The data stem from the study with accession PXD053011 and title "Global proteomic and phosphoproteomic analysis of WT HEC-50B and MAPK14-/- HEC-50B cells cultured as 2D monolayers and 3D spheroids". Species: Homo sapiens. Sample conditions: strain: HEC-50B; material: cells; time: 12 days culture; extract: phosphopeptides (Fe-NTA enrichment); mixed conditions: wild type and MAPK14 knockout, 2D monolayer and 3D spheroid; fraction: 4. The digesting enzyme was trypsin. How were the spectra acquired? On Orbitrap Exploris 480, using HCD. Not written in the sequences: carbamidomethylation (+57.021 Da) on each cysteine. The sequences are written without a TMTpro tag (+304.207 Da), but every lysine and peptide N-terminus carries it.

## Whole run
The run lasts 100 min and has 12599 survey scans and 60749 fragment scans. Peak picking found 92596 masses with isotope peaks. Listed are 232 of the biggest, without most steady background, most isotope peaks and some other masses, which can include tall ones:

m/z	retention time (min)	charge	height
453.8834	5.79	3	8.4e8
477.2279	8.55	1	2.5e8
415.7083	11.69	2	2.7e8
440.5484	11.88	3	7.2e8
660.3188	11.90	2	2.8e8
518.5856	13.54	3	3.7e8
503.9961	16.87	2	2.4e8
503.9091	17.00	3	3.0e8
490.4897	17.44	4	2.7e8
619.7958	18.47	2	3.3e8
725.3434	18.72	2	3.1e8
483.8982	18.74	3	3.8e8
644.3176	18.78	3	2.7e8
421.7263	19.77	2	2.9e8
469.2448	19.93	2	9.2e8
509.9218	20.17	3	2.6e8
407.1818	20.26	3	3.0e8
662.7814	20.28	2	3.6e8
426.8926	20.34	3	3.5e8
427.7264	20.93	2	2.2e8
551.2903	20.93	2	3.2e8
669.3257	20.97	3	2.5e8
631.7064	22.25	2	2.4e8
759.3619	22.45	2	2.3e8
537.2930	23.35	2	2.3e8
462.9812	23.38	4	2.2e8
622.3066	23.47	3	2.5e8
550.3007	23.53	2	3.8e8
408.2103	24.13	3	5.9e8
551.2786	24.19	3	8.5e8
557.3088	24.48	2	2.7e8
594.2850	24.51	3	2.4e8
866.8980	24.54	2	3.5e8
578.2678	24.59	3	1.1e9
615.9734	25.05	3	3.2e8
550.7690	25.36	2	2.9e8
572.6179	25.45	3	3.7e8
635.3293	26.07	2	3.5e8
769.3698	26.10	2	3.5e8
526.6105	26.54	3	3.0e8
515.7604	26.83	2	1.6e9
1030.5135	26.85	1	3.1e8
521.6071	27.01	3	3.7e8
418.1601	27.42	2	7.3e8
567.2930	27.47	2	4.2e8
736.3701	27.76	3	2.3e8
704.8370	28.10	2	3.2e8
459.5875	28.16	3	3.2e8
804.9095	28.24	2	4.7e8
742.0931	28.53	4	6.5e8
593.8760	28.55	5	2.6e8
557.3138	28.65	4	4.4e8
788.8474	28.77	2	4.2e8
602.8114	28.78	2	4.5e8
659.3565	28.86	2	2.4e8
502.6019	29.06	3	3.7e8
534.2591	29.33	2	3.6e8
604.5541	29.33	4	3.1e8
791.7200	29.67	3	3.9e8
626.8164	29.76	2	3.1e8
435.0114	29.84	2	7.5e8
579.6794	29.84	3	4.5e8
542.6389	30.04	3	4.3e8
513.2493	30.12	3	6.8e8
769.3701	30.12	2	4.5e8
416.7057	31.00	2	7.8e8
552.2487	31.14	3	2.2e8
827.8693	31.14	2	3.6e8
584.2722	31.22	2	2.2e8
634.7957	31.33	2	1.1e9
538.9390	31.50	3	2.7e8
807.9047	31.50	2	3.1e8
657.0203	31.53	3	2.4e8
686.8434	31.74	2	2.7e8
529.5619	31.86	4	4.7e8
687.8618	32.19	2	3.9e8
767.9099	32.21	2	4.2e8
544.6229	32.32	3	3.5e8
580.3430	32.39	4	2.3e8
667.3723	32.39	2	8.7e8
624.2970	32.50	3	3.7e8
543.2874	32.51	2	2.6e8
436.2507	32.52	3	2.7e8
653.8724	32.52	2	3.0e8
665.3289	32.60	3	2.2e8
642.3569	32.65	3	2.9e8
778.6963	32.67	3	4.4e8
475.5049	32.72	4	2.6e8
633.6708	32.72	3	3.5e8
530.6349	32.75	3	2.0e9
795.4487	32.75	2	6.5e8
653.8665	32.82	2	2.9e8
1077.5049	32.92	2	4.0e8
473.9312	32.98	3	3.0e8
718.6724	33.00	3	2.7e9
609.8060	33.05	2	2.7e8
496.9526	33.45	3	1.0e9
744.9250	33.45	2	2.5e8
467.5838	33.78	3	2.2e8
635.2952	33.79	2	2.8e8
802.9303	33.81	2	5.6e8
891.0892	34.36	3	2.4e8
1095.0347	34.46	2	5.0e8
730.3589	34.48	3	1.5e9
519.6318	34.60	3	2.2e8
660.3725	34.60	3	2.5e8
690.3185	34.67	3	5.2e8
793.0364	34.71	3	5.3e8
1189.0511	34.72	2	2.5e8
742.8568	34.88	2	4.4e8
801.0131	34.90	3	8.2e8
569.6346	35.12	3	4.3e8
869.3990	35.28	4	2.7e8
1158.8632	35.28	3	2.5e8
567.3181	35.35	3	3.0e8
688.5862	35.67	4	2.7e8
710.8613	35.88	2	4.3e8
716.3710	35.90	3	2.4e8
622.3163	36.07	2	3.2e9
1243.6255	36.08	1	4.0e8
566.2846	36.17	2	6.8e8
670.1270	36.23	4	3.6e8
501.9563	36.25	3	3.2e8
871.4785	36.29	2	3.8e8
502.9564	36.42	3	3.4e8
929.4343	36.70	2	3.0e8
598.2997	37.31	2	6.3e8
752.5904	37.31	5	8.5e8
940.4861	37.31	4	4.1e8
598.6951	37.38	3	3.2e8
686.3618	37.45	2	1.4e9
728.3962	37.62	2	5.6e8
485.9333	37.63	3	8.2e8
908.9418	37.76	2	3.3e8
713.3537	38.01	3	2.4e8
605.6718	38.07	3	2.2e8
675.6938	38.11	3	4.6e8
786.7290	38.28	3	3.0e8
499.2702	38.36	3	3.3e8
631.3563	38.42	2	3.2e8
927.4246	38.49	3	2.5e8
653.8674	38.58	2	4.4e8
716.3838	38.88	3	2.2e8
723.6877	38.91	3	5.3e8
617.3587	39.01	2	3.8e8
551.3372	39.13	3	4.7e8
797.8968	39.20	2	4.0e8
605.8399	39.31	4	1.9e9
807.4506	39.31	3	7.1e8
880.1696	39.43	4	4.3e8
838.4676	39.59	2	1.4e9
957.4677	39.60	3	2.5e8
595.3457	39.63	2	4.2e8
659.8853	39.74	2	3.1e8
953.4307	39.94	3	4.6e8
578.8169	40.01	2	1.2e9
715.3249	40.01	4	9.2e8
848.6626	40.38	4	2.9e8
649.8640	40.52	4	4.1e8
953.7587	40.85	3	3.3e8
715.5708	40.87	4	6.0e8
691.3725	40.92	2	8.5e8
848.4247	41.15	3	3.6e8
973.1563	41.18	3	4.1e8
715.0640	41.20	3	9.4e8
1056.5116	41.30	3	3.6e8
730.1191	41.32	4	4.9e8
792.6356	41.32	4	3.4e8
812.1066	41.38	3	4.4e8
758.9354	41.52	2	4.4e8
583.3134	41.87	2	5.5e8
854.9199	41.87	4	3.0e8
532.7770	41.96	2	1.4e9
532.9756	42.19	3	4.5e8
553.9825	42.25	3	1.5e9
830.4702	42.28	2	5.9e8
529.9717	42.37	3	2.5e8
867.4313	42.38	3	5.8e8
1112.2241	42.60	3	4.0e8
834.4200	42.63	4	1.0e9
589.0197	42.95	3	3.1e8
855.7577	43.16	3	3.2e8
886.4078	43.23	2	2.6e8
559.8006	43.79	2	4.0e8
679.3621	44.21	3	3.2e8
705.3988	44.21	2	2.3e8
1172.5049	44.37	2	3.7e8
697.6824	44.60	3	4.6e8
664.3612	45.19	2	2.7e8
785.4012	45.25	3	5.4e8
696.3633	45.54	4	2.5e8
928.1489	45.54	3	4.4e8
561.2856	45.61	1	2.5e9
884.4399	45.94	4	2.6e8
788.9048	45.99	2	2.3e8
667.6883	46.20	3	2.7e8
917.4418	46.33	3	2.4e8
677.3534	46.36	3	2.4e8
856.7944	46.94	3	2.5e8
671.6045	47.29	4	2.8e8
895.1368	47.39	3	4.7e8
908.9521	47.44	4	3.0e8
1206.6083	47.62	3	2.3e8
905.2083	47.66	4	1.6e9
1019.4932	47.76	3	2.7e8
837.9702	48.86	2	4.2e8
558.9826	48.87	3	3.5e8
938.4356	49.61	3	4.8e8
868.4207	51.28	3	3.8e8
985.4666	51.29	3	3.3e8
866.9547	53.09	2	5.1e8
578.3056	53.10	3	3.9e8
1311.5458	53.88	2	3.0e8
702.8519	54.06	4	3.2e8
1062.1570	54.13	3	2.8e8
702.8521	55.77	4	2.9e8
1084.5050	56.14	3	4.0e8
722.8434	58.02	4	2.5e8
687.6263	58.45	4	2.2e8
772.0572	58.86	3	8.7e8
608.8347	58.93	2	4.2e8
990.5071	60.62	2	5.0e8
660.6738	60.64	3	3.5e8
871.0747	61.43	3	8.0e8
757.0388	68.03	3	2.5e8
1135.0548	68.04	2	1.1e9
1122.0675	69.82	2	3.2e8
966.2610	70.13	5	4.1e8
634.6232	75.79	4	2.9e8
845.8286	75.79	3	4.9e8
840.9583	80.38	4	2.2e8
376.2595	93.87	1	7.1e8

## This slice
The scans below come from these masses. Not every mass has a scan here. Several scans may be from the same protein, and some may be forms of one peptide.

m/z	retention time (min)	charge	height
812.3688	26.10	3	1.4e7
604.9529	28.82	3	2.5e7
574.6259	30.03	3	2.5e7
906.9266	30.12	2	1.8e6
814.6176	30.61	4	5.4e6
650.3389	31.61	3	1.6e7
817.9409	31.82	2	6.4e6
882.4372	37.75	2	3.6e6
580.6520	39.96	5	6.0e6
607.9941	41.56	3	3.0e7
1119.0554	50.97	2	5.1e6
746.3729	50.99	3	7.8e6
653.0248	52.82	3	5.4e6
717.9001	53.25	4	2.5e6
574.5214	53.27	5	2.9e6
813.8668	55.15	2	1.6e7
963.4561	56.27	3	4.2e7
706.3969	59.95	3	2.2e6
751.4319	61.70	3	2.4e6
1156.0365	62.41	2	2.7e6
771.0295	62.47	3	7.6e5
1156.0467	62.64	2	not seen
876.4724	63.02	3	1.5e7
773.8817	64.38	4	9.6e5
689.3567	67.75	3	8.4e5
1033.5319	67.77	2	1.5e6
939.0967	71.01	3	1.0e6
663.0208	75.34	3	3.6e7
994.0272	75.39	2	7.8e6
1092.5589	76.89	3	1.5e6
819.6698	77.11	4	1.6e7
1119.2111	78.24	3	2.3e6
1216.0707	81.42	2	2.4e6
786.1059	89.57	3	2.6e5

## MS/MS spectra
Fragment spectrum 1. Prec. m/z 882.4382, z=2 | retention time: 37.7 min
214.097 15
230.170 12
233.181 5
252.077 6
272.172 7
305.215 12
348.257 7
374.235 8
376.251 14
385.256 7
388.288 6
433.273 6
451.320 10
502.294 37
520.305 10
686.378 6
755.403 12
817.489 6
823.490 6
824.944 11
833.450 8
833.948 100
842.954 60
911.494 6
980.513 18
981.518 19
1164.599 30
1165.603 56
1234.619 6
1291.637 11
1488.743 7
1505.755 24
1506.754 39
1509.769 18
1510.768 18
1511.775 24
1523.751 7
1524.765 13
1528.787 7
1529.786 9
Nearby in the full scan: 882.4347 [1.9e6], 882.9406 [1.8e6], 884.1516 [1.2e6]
Candidate: AGS[Phospho]PSPQPSGELPR, 0.95 / AGSPS[Phospho]PQPSGELPR, 0.05
Identified fragments (best match): {"272.172": "y(2)+", "305.215": "whole tag", "348.257": "a(1)+", "376.251": "b(1)+", "385.256": "y(3)+", "433.273": "b(2)+", "502.294": "b(3)-H3PO4+", "686.378": "b(5)-H3PO4+", "755.403": "y(7)+", "833.450": "parent-H3PO4++", "911.494": "b(7)-H3PO4+", "980.513": "y(9)+", "981.518": "y(9)+ isotope", "1164.599": "y(11)+"}

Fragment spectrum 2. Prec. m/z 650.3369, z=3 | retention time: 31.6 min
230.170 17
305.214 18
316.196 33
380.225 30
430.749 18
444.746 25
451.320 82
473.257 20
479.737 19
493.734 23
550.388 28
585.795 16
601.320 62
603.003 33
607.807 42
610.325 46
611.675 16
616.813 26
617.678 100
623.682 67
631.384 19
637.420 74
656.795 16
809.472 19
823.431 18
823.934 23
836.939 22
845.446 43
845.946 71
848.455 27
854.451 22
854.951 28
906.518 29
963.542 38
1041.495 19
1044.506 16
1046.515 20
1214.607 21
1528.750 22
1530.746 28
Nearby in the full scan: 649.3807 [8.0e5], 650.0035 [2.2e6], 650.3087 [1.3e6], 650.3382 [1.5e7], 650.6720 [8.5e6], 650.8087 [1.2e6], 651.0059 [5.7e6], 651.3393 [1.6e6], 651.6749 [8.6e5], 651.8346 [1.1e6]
Candidate: RTS[Phospho]QEGPGDSVK, 0.75 / RT[Phospho]SQEGPGDSVK, 0.25
Identified fragments (best match): {"305.214": "whole tag", "316.196": "b(3)-H3PO4++", "380.225": "b(4)-H3PO4++", "444.746": "b(5)-H3PO4++", "451.320": "y(1)+", "473.257": "b(6)-H3PO4++", "493.734": "b(5)++", "550.388": "y(2)+", "607.807": "b(9)-H3PO4++", "617.678": "parent-H3PO4+++", "631.384": "b(3)-H3PO4+", "637.420": "y(3)+", "656.795": "b(9)++", "809.472": "y(5)+", "906.518": "y(6)+", "963.542": "y(7)+", "1214.607": "b(9)-H3PO4+"}

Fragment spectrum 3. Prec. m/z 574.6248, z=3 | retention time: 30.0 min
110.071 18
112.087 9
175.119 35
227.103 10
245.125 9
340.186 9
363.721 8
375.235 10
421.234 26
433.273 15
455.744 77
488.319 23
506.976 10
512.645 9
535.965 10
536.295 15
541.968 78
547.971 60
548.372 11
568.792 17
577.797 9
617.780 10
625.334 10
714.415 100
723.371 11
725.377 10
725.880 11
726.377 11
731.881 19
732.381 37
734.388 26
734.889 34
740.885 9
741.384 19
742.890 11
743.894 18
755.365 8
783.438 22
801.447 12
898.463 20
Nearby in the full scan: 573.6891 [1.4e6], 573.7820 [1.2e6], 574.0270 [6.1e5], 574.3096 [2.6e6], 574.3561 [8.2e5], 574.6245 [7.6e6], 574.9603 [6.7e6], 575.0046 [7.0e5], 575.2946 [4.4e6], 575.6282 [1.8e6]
Candidate: QHRDS[Phospho]PEILSR, 0.99
Identified fragments: {"110.071": "immonium H", "112.087": "immonium R-NH3", "175.119": "y(1)+", "227.103": "int(PE)", "245.125": "y(2)-NH3+", "340.186": "int(PEI)", "363.721": "b(3)++", "375.235": "y(3)+", "421.234": "b(4)++", "433.273": "b(1)+", "455.744": "b(5)-H3PO4++", "488.319": "y(4)+", "541.968": "parent-H3PO4+++", "568.792": "b(7)-H3PO4++", "617.780": "b(7)++", "625.334": "b(8)-H3PO4++", "714.415": "y(6)+", "783.438": "y(7)-H3PO4+", "898.463": "y(8)-H3PO4+"}

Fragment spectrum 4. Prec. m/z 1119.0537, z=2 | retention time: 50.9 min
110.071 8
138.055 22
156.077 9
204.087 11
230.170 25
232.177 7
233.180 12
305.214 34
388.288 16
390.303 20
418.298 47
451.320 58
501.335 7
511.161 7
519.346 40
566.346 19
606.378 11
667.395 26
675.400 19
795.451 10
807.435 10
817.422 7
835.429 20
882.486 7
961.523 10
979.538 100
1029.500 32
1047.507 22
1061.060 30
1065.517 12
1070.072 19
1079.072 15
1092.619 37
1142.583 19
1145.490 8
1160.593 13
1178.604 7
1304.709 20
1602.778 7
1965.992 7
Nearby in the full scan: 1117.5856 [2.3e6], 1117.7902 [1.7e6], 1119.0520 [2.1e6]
Candidate: LTSS[Phospho]CPDLPSQTDK, 0.98
Identified fragments: {"305.214": "whole tag", "390.303": "a(1)+", "418.298": "b(1)+", "451.320": "y(1)+", "501.335": "b(2)-H2O+", "519.346": "b(2)+", "566.346": "y(2)+", "606.378": "b(3)+", "667.395": "y(3)+", "675.400": "b(4)-H3PO4+", "795.451": "y(4)+", "835.429": "b(5)-H3PO4+", "882.486": "y(5)+", "961.523": "y(6)-H2O+", "979.538": "y(6)+", "1047.507": "b(7)-H3PO4+", "1070.072": "parent-H3PO4++", "1092.619": "y(7)+", "1145.490": "b(7)+", "1160.593": "b(8)-H3PO4+", "1304.709": "y(9)+"}

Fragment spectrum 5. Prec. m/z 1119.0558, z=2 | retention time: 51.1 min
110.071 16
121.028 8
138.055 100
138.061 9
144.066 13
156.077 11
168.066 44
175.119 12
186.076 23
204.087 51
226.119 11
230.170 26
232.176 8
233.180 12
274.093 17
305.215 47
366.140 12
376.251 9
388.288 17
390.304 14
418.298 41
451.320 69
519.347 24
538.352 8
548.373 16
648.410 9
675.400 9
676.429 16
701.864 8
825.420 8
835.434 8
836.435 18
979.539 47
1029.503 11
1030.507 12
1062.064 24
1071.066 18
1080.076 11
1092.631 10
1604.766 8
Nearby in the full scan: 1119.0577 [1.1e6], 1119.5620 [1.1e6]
Candidate: LTSS[Phospho]CPDLPSQTDK, 0.50 / LTS[Phospho]SCPDLPSQTDK, 0.50
Identified fragments (best match): {"305.215": "whole tag", "390.304": "a(1)+", "418.298": "b(1)+", "451.320": "y(1)+", "519.347": "b(2)+", "675.400": "b(4)-H3PO4+", "835.434": "b(5)-H3PO4+", "979.539": "y(6)+", "1092.631": "y(7)+"}

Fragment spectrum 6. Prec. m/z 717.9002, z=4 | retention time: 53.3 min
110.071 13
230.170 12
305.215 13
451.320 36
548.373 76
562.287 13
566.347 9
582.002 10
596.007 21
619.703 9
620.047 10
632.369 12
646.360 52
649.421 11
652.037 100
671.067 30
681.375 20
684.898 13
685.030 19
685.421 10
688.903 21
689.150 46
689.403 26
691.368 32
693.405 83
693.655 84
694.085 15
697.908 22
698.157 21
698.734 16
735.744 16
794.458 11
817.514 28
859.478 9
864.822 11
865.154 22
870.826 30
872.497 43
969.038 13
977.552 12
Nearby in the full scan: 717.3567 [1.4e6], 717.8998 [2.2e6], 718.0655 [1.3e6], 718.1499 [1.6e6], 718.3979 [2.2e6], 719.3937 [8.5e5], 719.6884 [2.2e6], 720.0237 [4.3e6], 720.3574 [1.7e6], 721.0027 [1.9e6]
Candidate: DRDLPFSRPQLRVS[Phospho]PATPK, 0.85
Identified fragments: {"305.215": "whole tag", "451.320": "y(1)+", "548.373": "y(2)+", "596.007": "b(12)+++", "646.360": "b(8)++", "649.421": "y(3)+", "691.368": "b(3)+", "693.405": "parent-H3PO4++++", "693.655": "parent-H3PO4++++ isotope", "817.514": "y(5)+", "977.552": "b(14)-H3PO4++"}

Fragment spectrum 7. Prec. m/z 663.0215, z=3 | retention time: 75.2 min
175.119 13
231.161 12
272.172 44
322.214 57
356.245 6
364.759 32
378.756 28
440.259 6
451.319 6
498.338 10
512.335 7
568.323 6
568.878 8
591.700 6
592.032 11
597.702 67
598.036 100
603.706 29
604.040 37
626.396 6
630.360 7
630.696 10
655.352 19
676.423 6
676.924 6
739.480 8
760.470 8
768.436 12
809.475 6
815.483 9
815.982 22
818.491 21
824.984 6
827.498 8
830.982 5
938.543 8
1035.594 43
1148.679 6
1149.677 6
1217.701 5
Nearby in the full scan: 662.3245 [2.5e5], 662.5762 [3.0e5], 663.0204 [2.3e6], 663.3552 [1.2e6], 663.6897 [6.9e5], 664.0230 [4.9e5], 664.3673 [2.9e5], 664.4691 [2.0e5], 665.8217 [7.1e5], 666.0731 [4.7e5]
Candidate: RLS[Phospho]LPGLLSQVS[Phospho]PR, 0.99
Identified fragments: {"175.119": "y(1)+", "231.161": "b(1)++", "272.172": "y(2)+", "322.214": "b(3)-H3PO4++", "378.756": "b(4)-H3PO4++", "440.259": "y(4)-H3PO4+", "512.335": "b(7)-H3PO4++", "568.323": "y(5)-H3PO4+", "568.878": "b(8)-H3PO4++", "630.360": "parent-H3PO4+++", "630.696": "parent-H3PO4+++ isotope", "655.352": "y(6)-H3PO4+", "676.423": "b(10)-H3PO4++", "676.924": "b(10)-H3PO4++ isotope", "768.436": "y(7)-H3PO4+", "938.543": "y(9)-H3PO4+", "1035.594": "y(10)-H3PO4+", "1148.679": "y(11)-H3PO4+", "1149.677": "y(11)-H3PO4+ isotope", "1217.701": "b(8)-NH3+"}

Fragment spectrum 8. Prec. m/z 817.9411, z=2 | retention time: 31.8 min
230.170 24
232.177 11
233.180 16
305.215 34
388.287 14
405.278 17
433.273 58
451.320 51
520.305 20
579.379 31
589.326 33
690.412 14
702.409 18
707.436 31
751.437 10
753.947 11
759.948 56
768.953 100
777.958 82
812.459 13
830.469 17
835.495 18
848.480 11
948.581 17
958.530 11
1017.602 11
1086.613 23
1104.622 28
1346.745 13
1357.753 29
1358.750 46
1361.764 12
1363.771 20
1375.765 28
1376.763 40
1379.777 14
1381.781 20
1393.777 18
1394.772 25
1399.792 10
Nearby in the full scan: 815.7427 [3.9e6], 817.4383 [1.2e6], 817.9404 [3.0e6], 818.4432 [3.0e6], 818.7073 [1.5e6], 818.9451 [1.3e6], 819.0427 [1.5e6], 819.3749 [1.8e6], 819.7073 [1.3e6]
Candidate: QSS[Phospho]LQQQK, 0.99
Identified fragments: {"305.215": "whole tag", "405.278": "a(1)+", "433.273": "b(1)+", "451.320": "y(1)+", "520.305": "b(2)+", "579.379": "y(2)+", "589.326": "b(3)-H3PO4+", "690.412": "y(3)-NH3+", "702.409": "b(4)-H3PO4+", "707.436": "y(3)+", "768.953": "parent-H3PO4++", "830.469": "b(5)-H3PO4+", "835.495": "y(4)+", "948.581": "y(5)+", "958.530": "b(6)-H3PO4+", "1017.602": "y(6)-H3PO4+"}

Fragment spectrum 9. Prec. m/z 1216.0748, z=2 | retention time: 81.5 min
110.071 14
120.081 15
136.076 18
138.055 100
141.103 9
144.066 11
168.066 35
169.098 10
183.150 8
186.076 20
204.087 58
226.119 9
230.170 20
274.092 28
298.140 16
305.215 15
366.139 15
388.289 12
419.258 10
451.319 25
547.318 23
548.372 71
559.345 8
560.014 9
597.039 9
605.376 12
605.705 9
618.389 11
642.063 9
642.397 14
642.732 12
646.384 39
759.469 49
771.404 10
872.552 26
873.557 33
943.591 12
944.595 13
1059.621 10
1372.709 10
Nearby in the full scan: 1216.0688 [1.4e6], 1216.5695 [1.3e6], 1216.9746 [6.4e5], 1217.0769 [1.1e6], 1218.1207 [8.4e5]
Candidate: NGAVLIADESDPAESMES[Phospho]LV, 0.40 / NGAVLIADESDPAES[Phospho]MESLV, 0.35 / NGAVLIADES[Phospho]DPAESMESLV, 0.10
Identified fragments (best match): {"298.140": "int(PAE)", "305.215": "whole tag", "419.258": "b(1)+", "547.318": "b(3)+", "618.389": "a(4)+", "646.384": "b(4)+", "759.469": "b(5)+", "872.552": "b(6)+", "943.591": "b(7)+", "944.595": "b(7)+ isotope"}

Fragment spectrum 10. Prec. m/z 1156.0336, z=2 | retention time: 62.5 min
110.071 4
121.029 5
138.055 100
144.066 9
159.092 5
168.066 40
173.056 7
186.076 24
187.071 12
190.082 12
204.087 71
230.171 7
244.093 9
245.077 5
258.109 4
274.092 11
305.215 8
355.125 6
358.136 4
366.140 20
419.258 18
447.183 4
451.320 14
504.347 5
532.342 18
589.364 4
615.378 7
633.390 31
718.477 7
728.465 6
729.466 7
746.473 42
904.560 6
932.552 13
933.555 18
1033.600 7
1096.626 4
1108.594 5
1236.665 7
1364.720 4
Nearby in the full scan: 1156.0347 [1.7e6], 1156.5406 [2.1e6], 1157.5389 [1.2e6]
Candidate: NLTLWTSDQQDEEAGEGN, 0.90
Identified fragments: {"159.092": "immonium W", "173.056": "y(2)-NH3+", "190.082": "y(2)+", "244.093": "int(GEG)", "258.109": "int(EAG)", "305.215": "whole tag", "358.136": "y(4)-H2O+", "419.258": "b(1)+", "447.183": "y(5)+", "504.347": "a(2)+", "532.342": "b(2)+", "615.378": "b(3)-H2O+", "633.390": "b(3)+", "718.477": "a(4)+", "728.465": "b(4)-H2O+", "746.473": "b(4)+", "904.560": "a(5)+", "932.552": "b(5)+", "1033.600": "b(6)+"}

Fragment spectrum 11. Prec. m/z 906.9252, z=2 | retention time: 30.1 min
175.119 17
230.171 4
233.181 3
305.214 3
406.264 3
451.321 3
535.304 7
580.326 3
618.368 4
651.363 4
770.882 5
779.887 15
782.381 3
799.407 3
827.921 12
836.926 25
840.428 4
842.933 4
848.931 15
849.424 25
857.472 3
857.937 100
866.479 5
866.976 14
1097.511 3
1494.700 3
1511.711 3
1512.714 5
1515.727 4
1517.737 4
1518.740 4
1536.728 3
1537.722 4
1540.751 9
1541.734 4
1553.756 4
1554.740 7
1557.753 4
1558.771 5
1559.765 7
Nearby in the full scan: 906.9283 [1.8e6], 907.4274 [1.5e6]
Candidate: TESGYGS[Phospho]ESSLRR, 0.50 / TES[Phospho]GYGSESSLRR, 0.30 / TESGYGSESS[Phospho]LRR, 0.05
Identified fragments (best match): {"175.119": "y(1)+", "305.214": "whole tag", "406.264": "b(1)+", "535.304": "b(2)+", "618.368": "y(5)+", "770.882": "b(12)-H3PO4++", "857.937": "parent-H3PO4++", "1097.511": "b(8)-H3PO4+", "1540.751": "b(12)-H3PO4+"}

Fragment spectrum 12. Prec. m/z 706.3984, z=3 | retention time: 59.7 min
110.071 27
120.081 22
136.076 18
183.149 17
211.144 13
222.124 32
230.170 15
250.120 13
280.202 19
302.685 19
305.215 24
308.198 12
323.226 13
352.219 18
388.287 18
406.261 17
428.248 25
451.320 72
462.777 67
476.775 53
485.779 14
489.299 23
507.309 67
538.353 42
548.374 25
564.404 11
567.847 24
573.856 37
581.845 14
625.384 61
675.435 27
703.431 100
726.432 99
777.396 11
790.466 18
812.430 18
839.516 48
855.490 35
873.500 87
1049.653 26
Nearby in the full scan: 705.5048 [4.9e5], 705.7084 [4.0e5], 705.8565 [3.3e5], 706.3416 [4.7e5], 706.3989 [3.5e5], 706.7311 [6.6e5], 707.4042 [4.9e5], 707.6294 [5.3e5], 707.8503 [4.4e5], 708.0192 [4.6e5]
Candidate: TTPVST[Phospho]PPLLTSSK, 0.98
Identified fragments: {"183.149": "int(PL-CO)", "211.144": "int(PL)", "305.215": "whole tag", "308.198": "int(PPL)", "406.261": "b(1)+", "451.320": "y(1)+", "489.299": "b(2)-H2O+", "507.309": "b(2)+", "538.353": "y(2)+", "573.856": "y(8)++", "625.384": "y(3)+", "675.435": "a(4)+", "703.431": "b(4)+", "726.432": "y(4)+", "790.466": "b(5)+", "839.516": "y(5)+", "873.500": "b(6)-H3PO4+", "1049.653": "y(7)+"}

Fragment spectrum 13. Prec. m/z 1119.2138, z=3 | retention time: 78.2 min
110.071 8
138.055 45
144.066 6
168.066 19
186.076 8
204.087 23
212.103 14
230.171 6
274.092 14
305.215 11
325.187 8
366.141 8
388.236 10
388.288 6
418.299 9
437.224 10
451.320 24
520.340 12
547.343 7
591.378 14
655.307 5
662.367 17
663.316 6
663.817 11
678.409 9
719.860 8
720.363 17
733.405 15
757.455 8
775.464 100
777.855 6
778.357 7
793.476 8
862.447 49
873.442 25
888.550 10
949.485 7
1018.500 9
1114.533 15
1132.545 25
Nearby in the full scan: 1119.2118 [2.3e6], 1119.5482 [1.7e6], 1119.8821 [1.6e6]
Candidate: LEDAESS[Phospho]NPNLQSLLSTDALPSAS[Phospho]K, 0.80
Identified fragments: {"212.103": "int(NP)", "305.215": "whole tag", "325.187": "int(PNL)", "388.236": "y(5)-H3PO4++", "418.299": "b(1)+", "437.224": "y(5)++", "451.320": "y(1)+", "520.340": "y(2)-H3PO4+", "547.343": "b(2)+", "591.378": "y(3)-H3PO4+", "662.367": "b(3)+", "678.409": "y(4)-H3PO4+", "733.405": "b(4)+", "775.464": "y(5)-H3PO4+", "862.447": "b(5)+", "873.442": "y(5)+", "888.550": "y(6)-H3PO4+", "949.485": "b(6)+", "1018.500": "b(7)-H3PO4+", "1132.545": "b(8)-H3PO4+"}

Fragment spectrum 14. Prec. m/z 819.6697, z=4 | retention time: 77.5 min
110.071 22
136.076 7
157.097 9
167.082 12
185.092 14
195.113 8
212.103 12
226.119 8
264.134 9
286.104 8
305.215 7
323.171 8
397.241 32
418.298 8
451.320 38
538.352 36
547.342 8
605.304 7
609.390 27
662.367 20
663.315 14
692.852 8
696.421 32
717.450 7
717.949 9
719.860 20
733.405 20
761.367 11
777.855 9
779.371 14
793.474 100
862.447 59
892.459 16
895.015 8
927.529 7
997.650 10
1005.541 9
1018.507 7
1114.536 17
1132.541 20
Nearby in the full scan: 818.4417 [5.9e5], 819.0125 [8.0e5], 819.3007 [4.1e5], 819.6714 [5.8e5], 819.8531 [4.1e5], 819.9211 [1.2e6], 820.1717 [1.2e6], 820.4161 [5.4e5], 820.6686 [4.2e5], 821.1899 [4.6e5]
Candidate: LEDAESS[Phospho]NPNLQSLLSTDALPSASK, 0.50 / LEDAES[Phospho]SNPNLQSLLSTDALPSASK, 0.40
Identified fragments (best match): {"157.097": "int(PS-CO)", "167.082": "int(PS-H2O)", "185.092": "int(PS)", "212.103": "int(NP)", "305.215": "whole tag", "397.241": "y(5)++", "418.298": "b(1)+", "451.320": "y(1)+", "538.352": "y(2)+", "547.342": "b(2)+", "609.390": "y(3)+", "662.367": "b(3)+", "696.421": "y(4)+", "733.405": "b(4)+", "793.474": "y(5)+", "862.447": "b(5)+", "1018.507": "b(7)-H3PO4+", "1132.541": "b(8)-H3PO4+"}

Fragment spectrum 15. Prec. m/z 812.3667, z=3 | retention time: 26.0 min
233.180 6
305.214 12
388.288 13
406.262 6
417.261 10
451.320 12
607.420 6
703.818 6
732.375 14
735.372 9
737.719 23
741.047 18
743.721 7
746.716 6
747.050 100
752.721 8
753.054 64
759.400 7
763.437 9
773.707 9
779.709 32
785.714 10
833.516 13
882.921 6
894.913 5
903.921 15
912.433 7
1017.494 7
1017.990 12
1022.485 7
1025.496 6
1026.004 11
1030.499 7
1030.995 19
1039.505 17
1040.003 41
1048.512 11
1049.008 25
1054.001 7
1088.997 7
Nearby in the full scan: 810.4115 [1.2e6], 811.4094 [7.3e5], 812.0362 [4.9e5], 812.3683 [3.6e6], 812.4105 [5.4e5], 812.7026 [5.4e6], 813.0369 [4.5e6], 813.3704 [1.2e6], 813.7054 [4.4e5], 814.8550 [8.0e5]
Candidate: TS[Phospho]CSGSGERES[Phospho]PERK, 0.40 / TSCS[Phospho]GSGERES[Phospho]PERK, 0.25 / TS[Phospho]CSGS[Phospho]GERESPERK, 0.10 / TSCS[Phospho]GS[Phospho]GERESPERK, 0.05
Identified fragments (best match): {"305.214": "whole tag", "406.262": "b(1)+", "417.261": "y(4)++", "451.320": "y(1)+", "607.420": "y(2)+", "759.400": "y(11)-H3PO4++", "779.709": "parent-H3PO4+++", "833.516": "y(4)+"}

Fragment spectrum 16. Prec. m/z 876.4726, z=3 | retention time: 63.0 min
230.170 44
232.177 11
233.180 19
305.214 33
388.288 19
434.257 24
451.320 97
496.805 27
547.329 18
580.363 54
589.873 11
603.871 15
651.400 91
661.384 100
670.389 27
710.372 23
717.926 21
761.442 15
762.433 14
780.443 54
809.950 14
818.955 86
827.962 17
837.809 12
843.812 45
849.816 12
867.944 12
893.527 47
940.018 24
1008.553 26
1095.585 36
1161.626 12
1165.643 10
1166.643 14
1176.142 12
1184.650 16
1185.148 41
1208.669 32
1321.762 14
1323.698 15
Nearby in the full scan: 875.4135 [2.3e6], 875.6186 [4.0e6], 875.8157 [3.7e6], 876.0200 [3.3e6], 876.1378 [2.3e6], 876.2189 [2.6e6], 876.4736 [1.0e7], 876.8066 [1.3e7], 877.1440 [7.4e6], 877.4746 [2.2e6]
Candidate: EKGS[Phospho]TLDLSDLEAEK, 0.95
Identified fragments: {"305.214": "whole tag", "434.257": "b(1)+", "451.320": "y(1)+", "496.805": "b(4)-H3PO4++", "547.329": "b(5)-H3PO4++", "580.363": "y(2)+", "603.871": "b(6)-H3PO4++", "651.400": "y(3)+", "661.384": "b(7)-H3PO4++", "710.372": "b(7)++", "717.926": "b(8)-H3PO4++", "761.442": "b(9)-H3PO4++", "762.433": "y(4)-H2O+", "780.443": "y(4)+", "818.955": "b(10)-H3PO4++", "843.812": "parent-H3PO4+++", "867.944": "b(10)++", "893.527": "y(5)+", "940.018": "b(12)-H3PO4++", "1008.553": "y(6)+", "1095.585": "y(7)+", "1208.669": "y(8)+", "1321.762": "b(7)-H3PO4+", "1323.698": "y(9)+"}

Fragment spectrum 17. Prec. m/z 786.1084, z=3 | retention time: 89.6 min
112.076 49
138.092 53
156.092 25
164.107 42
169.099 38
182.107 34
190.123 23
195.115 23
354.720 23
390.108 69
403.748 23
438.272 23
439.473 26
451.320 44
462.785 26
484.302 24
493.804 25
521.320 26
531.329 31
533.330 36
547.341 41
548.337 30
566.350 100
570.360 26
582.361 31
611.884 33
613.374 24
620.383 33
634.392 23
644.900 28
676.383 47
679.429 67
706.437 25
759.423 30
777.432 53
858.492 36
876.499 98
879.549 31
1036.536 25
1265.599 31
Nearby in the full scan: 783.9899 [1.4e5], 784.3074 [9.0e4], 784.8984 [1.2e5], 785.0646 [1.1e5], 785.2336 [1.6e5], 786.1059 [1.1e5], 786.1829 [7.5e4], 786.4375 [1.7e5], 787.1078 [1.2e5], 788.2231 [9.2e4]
Candidate: ELETVCNDVLSLLDK, 0.90
Identified fragments: {"390.108": "int(CND)", "451.320": "y(1)+", "547.341": "b(2)+", "548.337": "y(2)-H2O+", "566.350": "y(2)+", "676.383": "b(3)+", "679.429": "y(3)+", "759.423": "b(4)-H2O+", "777.432": "b(4)+", "858.492": "b(5)-H2O+", "876.499": "b(5)+", "879.549": "y(5)+", "1036.536": "b(6)+", "1265.599": "b(8)+"}

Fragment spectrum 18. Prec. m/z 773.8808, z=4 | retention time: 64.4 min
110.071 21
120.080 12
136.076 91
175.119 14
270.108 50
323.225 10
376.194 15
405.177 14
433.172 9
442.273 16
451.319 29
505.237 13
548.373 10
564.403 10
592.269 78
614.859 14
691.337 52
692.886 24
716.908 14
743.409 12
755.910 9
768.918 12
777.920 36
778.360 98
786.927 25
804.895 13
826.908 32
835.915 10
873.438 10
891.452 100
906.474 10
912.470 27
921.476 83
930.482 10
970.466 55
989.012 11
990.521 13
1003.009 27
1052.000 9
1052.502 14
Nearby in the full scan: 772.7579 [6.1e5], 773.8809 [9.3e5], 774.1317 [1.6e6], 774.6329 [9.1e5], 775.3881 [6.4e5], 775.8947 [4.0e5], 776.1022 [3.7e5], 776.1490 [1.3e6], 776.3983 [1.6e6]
Candidate: HGVFLVRDSS[Phospho]TSPGDYVLSVSENSR, 0.55 / HGVFLVRDS[Phospho]STSPGDYVLSVSENSR, 0.40
Identified fragments (best match): {"110.071": "immonium H", "120.080": "immonium F", "136.076": "immonium Y", "175.119": "y(1)+", "270.108": "int(PGD)", "376.194": "y(3)+", "433.172": "int(PGDY)", "442.273": "b(1)+", "505.237": "y(4)+", "592.269": "y(5)+", "614.859": "b(8)++", "691.337": "y(6)+", "692.886": "b(10)-H3PO4++", "743.409": "b(11)-H3PO4++", "786.927": "b(12)-H3PO4++", "826.908": "b(12)-H2O++", "835.915": "b(12)++", "873.438": "y(8)-H2O+", "891.452": "y(8)+", "921.476": "b(15)-H3PO4++", "970.466": "b(15)++", "990.521": "y(9)+", "1003.009": "b(16)-H3PO4++", "1052.000": "b(16)++", "1052.502": "b(16)++ isotope"}

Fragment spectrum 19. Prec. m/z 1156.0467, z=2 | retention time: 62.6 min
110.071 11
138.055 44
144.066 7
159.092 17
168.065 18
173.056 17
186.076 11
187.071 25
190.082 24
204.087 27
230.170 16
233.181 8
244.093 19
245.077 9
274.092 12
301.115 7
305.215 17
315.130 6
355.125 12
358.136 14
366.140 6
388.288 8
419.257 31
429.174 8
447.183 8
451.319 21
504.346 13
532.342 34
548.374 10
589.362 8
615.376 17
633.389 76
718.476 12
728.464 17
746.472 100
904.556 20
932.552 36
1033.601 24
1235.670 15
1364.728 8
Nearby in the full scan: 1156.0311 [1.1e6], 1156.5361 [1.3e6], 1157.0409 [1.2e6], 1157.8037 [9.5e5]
The same precursor as scan 10 and at about the same time. Shared peaks include that scan's b(1)+, b(2)+, b(3)+, b(4)+, b(5)+, b(6)+, y(2)+ and y(5)+.
Candidate: NLTLWTSDQQDEEAGEGN, 0.90
Identified fragments: {"159.092": "immonium W", "173.056": "y(2)-NH3+", "187.071": "int(GE)", "190.082": "y(2)+", "244.093": "int(DQ)", "245.077": "int(DE)", "301.115": "y(3)-H2O+", "305.215": "whole tag", "315.130": "int(AGEG)", "358.136": "y(4)-H2O+", "419.257": "b(1)+", "429.174": "y(5)-H2O+", "447.183": "y(5)+", "504.346": "a(2)+", "532.342": "b(2)+", "615.376": "b(3)-H2O+", "633.389": "b(3)+", "718.476": "a(4)+", "728.464": "b(4)-H2O+", "746.472": "b(4)+", "904.556": "a(5)+", "932.552": "b(5)+", "1033.601": "b(6)+"}

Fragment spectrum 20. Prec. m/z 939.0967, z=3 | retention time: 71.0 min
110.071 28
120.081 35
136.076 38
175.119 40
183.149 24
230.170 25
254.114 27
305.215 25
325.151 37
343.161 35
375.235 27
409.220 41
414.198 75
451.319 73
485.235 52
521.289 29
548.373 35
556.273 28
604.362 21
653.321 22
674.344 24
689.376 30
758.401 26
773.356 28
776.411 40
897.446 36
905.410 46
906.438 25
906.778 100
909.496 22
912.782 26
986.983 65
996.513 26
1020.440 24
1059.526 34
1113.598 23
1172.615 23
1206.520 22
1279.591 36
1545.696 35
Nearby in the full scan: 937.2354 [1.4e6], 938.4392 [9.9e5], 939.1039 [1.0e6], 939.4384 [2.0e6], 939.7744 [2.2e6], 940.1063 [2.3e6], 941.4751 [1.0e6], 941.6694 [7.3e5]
Candidate: DTPASVDS[Phospho]IPLEWDHDYDLSR, 0.95
Identified fragments: {"110.071": "immonium H", "136.076": "immonium Y", "175.119": "y(1)+", "305.215": "whole tag", "375.235": "y(3)+", "521.289": "b(2)+", "653.321": "y(5)+", "689.376": "b(4)+", "758.401": "b(5)-H2O+", "773.356": "y(12)++", "776.411": "b(5)+", "905.410": "y(7)+", "906.438": "parent-H3PO4+++", "1020.440": "y(8)+", "1059.526": "b(8)-H3PO4+", "1172.615": "b(9)-H3PO4+", "1206.520": "y(9)+", "1545.696": "y(12)+"}

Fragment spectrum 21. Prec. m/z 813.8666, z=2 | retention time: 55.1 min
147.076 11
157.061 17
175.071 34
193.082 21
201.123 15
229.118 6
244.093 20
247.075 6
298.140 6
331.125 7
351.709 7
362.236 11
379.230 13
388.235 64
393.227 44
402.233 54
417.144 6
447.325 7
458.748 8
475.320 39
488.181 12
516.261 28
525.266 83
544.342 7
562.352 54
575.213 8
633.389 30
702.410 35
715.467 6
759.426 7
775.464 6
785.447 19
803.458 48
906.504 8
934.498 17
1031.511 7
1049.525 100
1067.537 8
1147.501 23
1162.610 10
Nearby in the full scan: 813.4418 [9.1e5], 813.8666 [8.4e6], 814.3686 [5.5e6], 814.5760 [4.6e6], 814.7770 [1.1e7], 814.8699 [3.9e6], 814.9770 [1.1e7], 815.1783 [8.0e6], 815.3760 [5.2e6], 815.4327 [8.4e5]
Candidate: GLSAS[Phospho]TMDLSSSS, 0.95
Identified fragments: {"175.071": "y(2)-H2O+", "193.082": "y(2)+", "201.123": "int(LS)", "229.118": "int(DL)", "247.075": "int(MD)", "362.236": "b(1)+", "447.325": "a(2)+", "475.320": "b(2)+", "544.342": "b(3)-H2O+", "562.352": "b(3)+", "633.389": "b(4)+", "702.410": "b(5)-H3PO4+", "803.458": "b(6)-H3PO4+", "934.498": "b(7)-H3PO4+", "1049.525": "b(8)-H3PO4+", "1147.501": "b(8)+", "1162.610": "b(9)-H3PO4+"}

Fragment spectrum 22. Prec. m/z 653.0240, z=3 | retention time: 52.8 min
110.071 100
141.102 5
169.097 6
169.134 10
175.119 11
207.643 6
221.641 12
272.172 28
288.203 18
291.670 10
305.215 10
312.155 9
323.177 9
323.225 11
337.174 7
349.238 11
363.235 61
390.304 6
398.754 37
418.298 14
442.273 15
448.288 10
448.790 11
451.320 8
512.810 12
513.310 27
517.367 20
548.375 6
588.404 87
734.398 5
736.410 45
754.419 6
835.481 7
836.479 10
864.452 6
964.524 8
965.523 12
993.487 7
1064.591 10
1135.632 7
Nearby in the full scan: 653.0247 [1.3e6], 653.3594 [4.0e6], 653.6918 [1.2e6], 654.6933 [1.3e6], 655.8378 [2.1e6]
Candidate: IVAHAVEVPAVQS[Phospho]PR, 0.99
Identified fragments: {"110.071": "immonium H", "141.102": "int(PA-CO)", "169.097": "int(PA)", "175.119": "y(1)+", "272.172": "y(2)+", "305.215": "whole tag", "363.235": "b(4)++", "390.304": "a(1)+", "398.754": "b(5)++", "418.298": "b(1)+", "448.288": "b(6)++", "448.790": "b(6)++ isotope", "512.810": "b(7)++", "517.367": "b(2)+", "588.404": "b(3)+", "736.410": "y(7)-H3PO4+", "835.481": "y(8)-H3PO4+", "964.524": "y(9)-H3PO4+"}

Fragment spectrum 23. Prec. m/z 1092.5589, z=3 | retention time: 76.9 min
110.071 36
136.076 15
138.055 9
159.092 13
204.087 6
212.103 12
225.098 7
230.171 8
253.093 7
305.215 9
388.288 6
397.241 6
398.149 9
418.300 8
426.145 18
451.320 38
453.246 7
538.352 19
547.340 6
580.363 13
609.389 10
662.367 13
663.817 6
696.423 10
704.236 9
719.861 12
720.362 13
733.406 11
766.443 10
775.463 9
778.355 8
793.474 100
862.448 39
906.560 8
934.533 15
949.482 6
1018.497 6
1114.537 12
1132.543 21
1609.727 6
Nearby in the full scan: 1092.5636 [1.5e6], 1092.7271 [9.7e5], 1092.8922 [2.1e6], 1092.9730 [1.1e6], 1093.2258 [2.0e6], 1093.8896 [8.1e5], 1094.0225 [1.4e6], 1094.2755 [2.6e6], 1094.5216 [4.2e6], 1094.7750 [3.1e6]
Candidate: LEDAESS[Phospho]NPNLQSLLSTDALPSASK, 0.60 / LEDAESSNPNLQSLLS[Phospho]TDALPSASK, 0.15 / LEDAESSNPNLQSLLST[Phospho]DALPSASK, 0.10 / LEDAESSNPNLQS[Phospho]LLSTDALPSASK, 0.10
Identified fragments (best match): {"212.103": "int(NP)", "305.215": "whole tag", "397.241": "y(5)++", "418.300": "b(1)+", "451.320": "y(1)+", "453.246": "int(PNLQ)", "538.352": "y(2)+", "547.340": "b(2)+", "609.389": "y(3)+", "662.367": "b(3)+", "696.423": "y(4)+", "733.406": "b(4)+", "775.463": "y(5)-H2O+", "793.474": "y(5)+", "862.448": "b(5)+", "906.560": "y(6)+", "949.482": "b(6)+", "1018.497": "b(7)-H3PO4+", "1132.543": "b(8)-H3PO4+"}

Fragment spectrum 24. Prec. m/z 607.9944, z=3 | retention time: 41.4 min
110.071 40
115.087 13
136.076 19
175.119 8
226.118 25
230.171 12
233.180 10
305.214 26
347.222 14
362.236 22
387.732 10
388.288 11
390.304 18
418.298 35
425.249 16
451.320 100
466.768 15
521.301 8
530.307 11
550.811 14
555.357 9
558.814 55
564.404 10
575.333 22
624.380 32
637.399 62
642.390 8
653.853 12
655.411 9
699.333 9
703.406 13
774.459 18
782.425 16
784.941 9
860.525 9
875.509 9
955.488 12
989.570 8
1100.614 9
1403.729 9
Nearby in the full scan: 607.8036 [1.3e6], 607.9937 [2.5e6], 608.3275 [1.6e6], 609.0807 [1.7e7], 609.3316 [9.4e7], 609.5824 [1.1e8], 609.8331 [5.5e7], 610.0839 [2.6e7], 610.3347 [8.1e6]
Candidate: LHS[Phospho]PQTHWK, 0.99
Identified fragments: {"110.071": "immonium H", "226.118": "int(PQ)", "305.214": "whole tag", "387.732": "y(3)++", "390.304": "a(1)+", "418.298": "b(1)+", "425.249": "b(5)-H3PO4++", "451.320": "y(1)+", "550.811": "y(6)++", "555.357": "b(2)+", "575.333": "parent-H3PO4+++", "624.380": "b(3)-H3PO4+", "637.399": "y(2)+", "653.853": "y(8)-H3PO4++", "774.459": "y(3)+", "875.509": "y(4)+", "1100.614": "y(6)+"}

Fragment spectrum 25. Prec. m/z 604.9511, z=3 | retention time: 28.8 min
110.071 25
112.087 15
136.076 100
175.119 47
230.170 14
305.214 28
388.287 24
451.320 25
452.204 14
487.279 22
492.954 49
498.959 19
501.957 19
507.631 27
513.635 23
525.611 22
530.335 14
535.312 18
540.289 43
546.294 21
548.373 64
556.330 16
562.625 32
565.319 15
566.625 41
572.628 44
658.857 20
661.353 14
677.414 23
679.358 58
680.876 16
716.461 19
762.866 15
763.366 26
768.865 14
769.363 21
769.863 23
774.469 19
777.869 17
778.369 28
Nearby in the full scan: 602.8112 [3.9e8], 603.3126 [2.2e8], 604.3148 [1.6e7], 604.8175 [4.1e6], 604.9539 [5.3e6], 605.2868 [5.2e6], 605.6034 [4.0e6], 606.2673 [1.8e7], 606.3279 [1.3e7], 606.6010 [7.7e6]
Candidate: TESGYGSESS[Phospho]LRR, 0.30 / TESGYGSES[Phospho]SLRR, 0.30 / TESGYGS[Phospho]ESSLRR, 0.20 / TESGY[Phospho]GSESSLRR, 0.10
Identified fragments (best match): {"112.087": "immonium R-NH3", "136.076": "immonium Y", "175.119": "y(1)+", "305.214": "whole tag", "535.312": "b(2)+", "661.353": "b(4)-H2O+", "679.358": "b(4)+"}

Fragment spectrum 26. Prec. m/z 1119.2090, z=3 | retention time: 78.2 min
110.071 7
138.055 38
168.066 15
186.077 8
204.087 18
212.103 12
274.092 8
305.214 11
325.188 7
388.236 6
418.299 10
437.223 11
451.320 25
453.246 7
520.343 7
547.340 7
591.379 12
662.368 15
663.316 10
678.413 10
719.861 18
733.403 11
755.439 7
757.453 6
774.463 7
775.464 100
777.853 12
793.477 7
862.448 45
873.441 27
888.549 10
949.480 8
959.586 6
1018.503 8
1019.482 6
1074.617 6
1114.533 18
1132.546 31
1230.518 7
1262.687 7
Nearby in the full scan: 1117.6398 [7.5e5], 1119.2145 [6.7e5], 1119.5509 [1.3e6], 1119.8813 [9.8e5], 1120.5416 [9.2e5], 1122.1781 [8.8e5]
Candidate: LEDAESS[Phospho]NPNLQSLLSTDALPSAS[Phospho]K, 0.95
Identified fragments: {"212.103": "int(NP)", "305.214": "whole tag", "325.188": "int(PNL)", "388.236": "y(5)-H3PO4++", "418.299": "b(1)+", "437.223": "y(5)++", "451.320": "y(1)+", "453.246": "int(PNLQ)", "520.343": "y(2)-H3PO4+", "547.340": "b(2)+", "591.379": "y(3)-H3PO4+", "662.368": "b(3)+", "678.413": "y(4)-H3PO4+", "733.403": "b(4)+", "775.464": "y(5)-H3PO4+", "862.448": "b(5)+", "873.441": "y(5)+", "888.549": "y(6)-H3PO4+", "949.480": "b(6)+", "959.586": "y(7)-H3PO4+", "1018.503": "b(7)-H3PO4+", "1074.617": "y(8)-H3PO4+", "1132.546": "b(8)-H3PO4+", "1230.518": "b(8)+", "1262.687": "y(10)-H3PO4+"}

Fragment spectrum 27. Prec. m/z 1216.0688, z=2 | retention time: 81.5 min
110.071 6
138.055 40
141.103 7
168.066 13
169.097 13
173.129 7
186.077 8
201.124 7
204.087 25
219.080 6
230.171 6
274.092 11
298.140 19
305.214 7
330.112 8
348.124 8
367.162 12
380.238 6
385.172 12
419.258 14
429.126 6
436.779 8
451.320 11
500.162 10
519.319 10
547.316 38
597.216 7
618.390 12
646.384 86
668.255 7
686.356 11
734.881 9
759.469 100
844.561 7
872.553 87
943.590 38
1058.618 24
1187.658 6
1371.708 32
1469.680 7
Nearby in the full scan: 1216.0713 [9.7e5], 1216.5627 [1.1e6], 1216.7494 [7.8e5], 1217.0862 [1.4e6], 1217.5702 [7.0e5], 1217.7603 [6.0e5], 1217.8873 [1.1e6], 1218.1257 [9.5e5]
Candidate: NGAVLIADES[Phospho]DPAESMESLV, 0.90
Identified fragments: {"141.103": "int(PA-CO)", "169.097": "int(PA)", "173.129": "int(SL-CO)", "201.124": "int(SL)", "219.080": "int(SM)", "298.140": "int(PAE)", "305.214": "whole tag", "330.112": "int(ESM-H2O)", "348.124": "int(ESM)", "385.172": "int(PAES)", "419.258": "b(1)+", "519.319": "a(3)+", "547.316": "b(3)+", "618.390": "a(4)+", "646.384": "b(4)+", "759.469": "b(5)+", "844.561": "a(6)+", "872.553": "b(6)+", "943.590": "b(7)+", "1058.618": "b(8)+", "1187.658": "b(9)+", "1371.708": "b(11)-H3PO4+", "1469.680": "b(11)+"}

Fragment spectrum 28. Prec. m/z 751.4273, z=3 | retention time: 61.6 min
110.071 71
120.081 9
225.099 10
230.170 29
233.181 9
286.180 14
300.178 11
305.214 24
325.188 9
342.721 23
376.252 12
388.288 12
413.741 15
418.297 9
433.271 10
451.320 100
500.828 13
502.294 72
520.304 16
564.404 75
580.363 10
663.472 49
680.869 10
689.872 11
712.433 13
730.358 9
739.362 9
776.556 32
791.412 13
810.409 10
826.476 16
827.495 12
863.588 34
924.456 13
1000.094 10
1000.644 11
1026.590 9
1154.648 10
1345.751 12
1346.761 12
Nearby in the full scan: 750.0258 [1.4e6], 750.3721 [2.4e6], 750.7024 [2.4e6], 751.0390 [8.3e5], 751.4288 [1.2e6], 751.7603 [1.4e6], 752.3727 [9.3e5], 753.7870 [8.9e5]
Candidate: AGS[Phospho]PINLSQHSLVIK, 0.99
Identified fragments: {"110.071": "immonium H", "225.099": "int(HS)", "305.214": "whole tag", "325.188": "int(PIN)", "376.252": "b(1)+", "433.271": "b(2)+", "451.320": "y(1)+", "500.828": "y(6)++", "502.294": "b(3)-H3PO4+", "564.404": "y(2)+", "663.472": "y(3)+", "689.872": "b(11)-H3PO4++", "712.433": "b(5)-H3PO4+", "776.556": "y(4)+", "810.409": "b(5)+", "826.476": "b(6)-H3PO4+", "863.588": "y(5)+", "924.456": "b(6)+", "1000.644": "y(6)+", "1026.590": "b(8)-H3PO4+", "1154.648": "b(9)-H3PO4+"}

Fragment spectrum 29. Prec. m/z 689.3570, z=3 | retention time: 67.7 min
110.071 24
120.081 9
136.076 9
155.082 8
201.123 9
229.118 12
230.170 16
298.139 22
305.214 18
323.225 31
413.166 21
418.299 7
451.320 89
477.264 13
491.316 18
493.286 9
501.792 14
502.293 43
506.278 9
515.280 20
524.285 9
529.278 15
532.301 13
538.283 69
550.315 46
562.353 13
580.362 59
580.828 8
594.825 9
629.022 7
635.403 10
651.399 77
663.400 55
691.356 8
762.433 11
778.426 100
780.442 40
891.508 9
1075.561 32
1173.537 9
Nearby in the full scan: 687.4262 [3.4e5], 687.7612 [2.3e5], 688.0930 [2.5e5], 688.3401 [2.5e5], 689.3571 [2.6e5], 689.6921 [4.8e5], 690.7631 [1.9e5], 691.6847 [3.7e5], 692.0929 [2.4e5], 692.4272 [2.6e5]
Compared with scan 16, this peptide measures about 561.35 Da lighter. Shared peaks include scan 16's y(1)+, y(2)+, y(3)+ and y(4)+.
Candidate: GSTLDLS[Phospho]DLEAEK, 0.99
Identified fragments: {"201.123": "int(LD-CO)", "229.118": "int(LD)", "305.214": "whole tag", "451.320": "y(1)+", "532.301": "b(3)-H2O+", "550.315": "b(3)+", "562.353": "y(2)-H2O+", "580.362": "y(2)+", "635.403": "a(4)+", "651.399": "y(3)+", "663.400": "b(4)+", "762.433": "y(4)-H2O+", "778.426": "b(5)+", "780.442": "y(4)+", "891.508": "b(6)+", "1075.561": "b(8)-H3PO4+", "1173.537": "b(8)+"}

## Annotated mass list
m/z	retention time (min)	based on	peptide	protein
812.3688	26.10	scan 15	TS[Phospho]CSGSGERES[Phospho]PERK (site uncertain)	ANKZF1
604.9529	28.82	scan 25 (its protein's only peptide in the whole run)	TESGYGSESS[Phospho]LRR (site uncertain)	CERT1 (rests on one peptide)
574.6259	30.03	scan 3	QHRDS[Phospho]PEILSR	ALS2
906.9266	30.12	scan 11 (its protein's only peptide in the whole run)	TESGYGS[Phospho]ESSLRR (site uncertain)	CERT1 (rests on one peptide)
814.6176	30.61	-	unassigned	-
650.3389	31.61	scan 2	RTS[Phospho]QEGPGDSVK (site uncertain)	KLC4
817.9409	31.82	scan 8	QSS[Phospho]LQQQK	SYNE1
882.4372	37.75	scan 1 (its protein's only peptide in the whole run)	AGS[Phospho]PSPQPSGELPR (site uncertain)	ARHGAP45 (rests on one peptide)
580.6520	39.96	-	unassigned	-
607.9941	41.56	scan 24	LHS[Phospho]PQTHWK	ANKZF1
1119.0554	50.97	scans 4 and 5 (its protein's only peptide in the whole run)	LTSS[Phospho]CPDLPSQTDK	STX17 (rests on one peptide)
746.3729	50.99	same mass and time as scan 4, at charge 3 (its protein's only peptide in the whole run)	LTSS[Phospho]CPDLPSQTDK	STX17 (rests on one peptide)
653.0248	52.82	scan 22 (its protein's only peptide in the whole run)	IVAHAVEVPAVQS[Phospho]PR	CDCA5 (rests on one peptide)
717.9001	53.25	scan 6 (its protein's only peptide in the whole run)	DRDLPFSRPQLRVS[Phospho]PATPK	FBRS (rests on one peptide)
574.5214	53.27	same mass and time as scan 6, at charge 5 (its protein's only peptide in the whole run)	DRDLPFSRPQLRVS[Phospho]PATPK	FBRS (rests on one peptide)
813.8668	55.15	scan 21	GLSAS[Phospho]TMDLSSSS	KLC4
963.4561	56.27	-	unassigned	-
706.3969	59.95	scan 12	TTPVST[Phospho]PPLLTSSK	NRIP1
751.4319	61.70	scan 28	AGS[Phospho]PINLSQHSLVIK	NRIP1
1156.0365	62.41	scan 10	NLTLWTSDQQDEEAGEGN	YWHAH
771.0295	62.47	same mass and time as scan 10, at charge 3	NLTLWTSDQQDEEAGEGN	YWHAH
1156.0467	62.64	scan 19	NLTLWTSDQQDEEAGEGN	YWHAH
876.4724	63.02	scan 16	EKGS[Phospho]TLDLSDLEAEK	SCD
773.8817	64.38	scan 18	HGVFLVRDSS[Phospho]TSPGDYVLSVSENSR (site uncertain)	CRK (or a close relative)
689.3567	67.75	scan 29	GSTLDLS[Phospho]DLEAEK	SCD
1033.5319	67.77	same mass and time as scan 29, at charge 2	GSTLDLS[Phospho]DLEAEK	SCD
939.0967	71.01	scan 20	DTPASVDS[Phospho]IPLEWDHDYDLSR	SYNE1
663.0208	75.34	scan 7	RLS[Phospho]LPGLLSQVS[Phospho]PR	ALS2
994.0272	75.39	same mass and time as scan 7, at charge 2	RLS[Phospho]LPGLLSQVS[Phospho]PR	ALS2
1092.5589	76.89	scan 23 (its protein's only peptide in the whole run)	LEDAESS[Phospho]NPNLQSLLSTDALPSASK (site uncertain)	ASF1A (rests on one peptide)
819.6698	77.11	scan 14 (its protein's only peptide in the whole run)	LEDAESS[Phospho]NPNLQSLLSTDALPSASK (site uncertain)	ASF1A (rests on one peptide)
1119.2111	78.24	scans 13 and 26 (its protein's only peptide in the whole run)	LEDAESS[Phospho]NPNLQSLLSTDALPSAS[Phospho]K	ASF1A (rests on one peptide)
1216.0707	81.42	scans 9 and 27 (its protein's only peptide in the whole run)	NGAVLIADES[Phospho]DPAESMESLV	PTPRG (rests on one peptide)
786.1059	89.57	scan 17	ELETVCNDVLSLLDK	YWHAH

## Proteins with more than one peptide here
- Scans 2 and 21: 2 peptides of Kinesin light chain 4 (KLC4, Q9NSK0). These scans cover residues 517-528 and 607-619 of its 619 residues.
- Scans 3 and 7: 2 peptides of Alsin (ALS2, Q96Q42). These scans cover residues 481-494 and 1331-1341 of its 1657 residues.
- Scans 8 and 20: 2 peptides of Nesprin-1 (SYNE1, Q8NF91). These scans cover residues 6228-6235 and 8273-8293 of its 8797 residues.
- Scans 10, 17 and 19: 2 peptides of 14-3-3 protein eta (YWHAH, Q04917). These scans cover residues 92-106 and 229-246 of its 246 residues.
- Scans 12 and 28: 2 peptides of Nuclear receptor-interacting protein 1 (NRIP1, P48552). These scans cover residues 548-576 of its 1158 residues.
- Scans 15 and 24: 2 peptides of tRNA endonuclease ANKZF1 (ANKZF1, Q9H8Y5). These scans cover residues 46-60 and 359-367 of its 726 residues.
- Scans 16 and 29: 2 peptides of Stearoyl-CoA desaturase (SCD, O00767). These scans cover residues 195-209 of its 359 residues.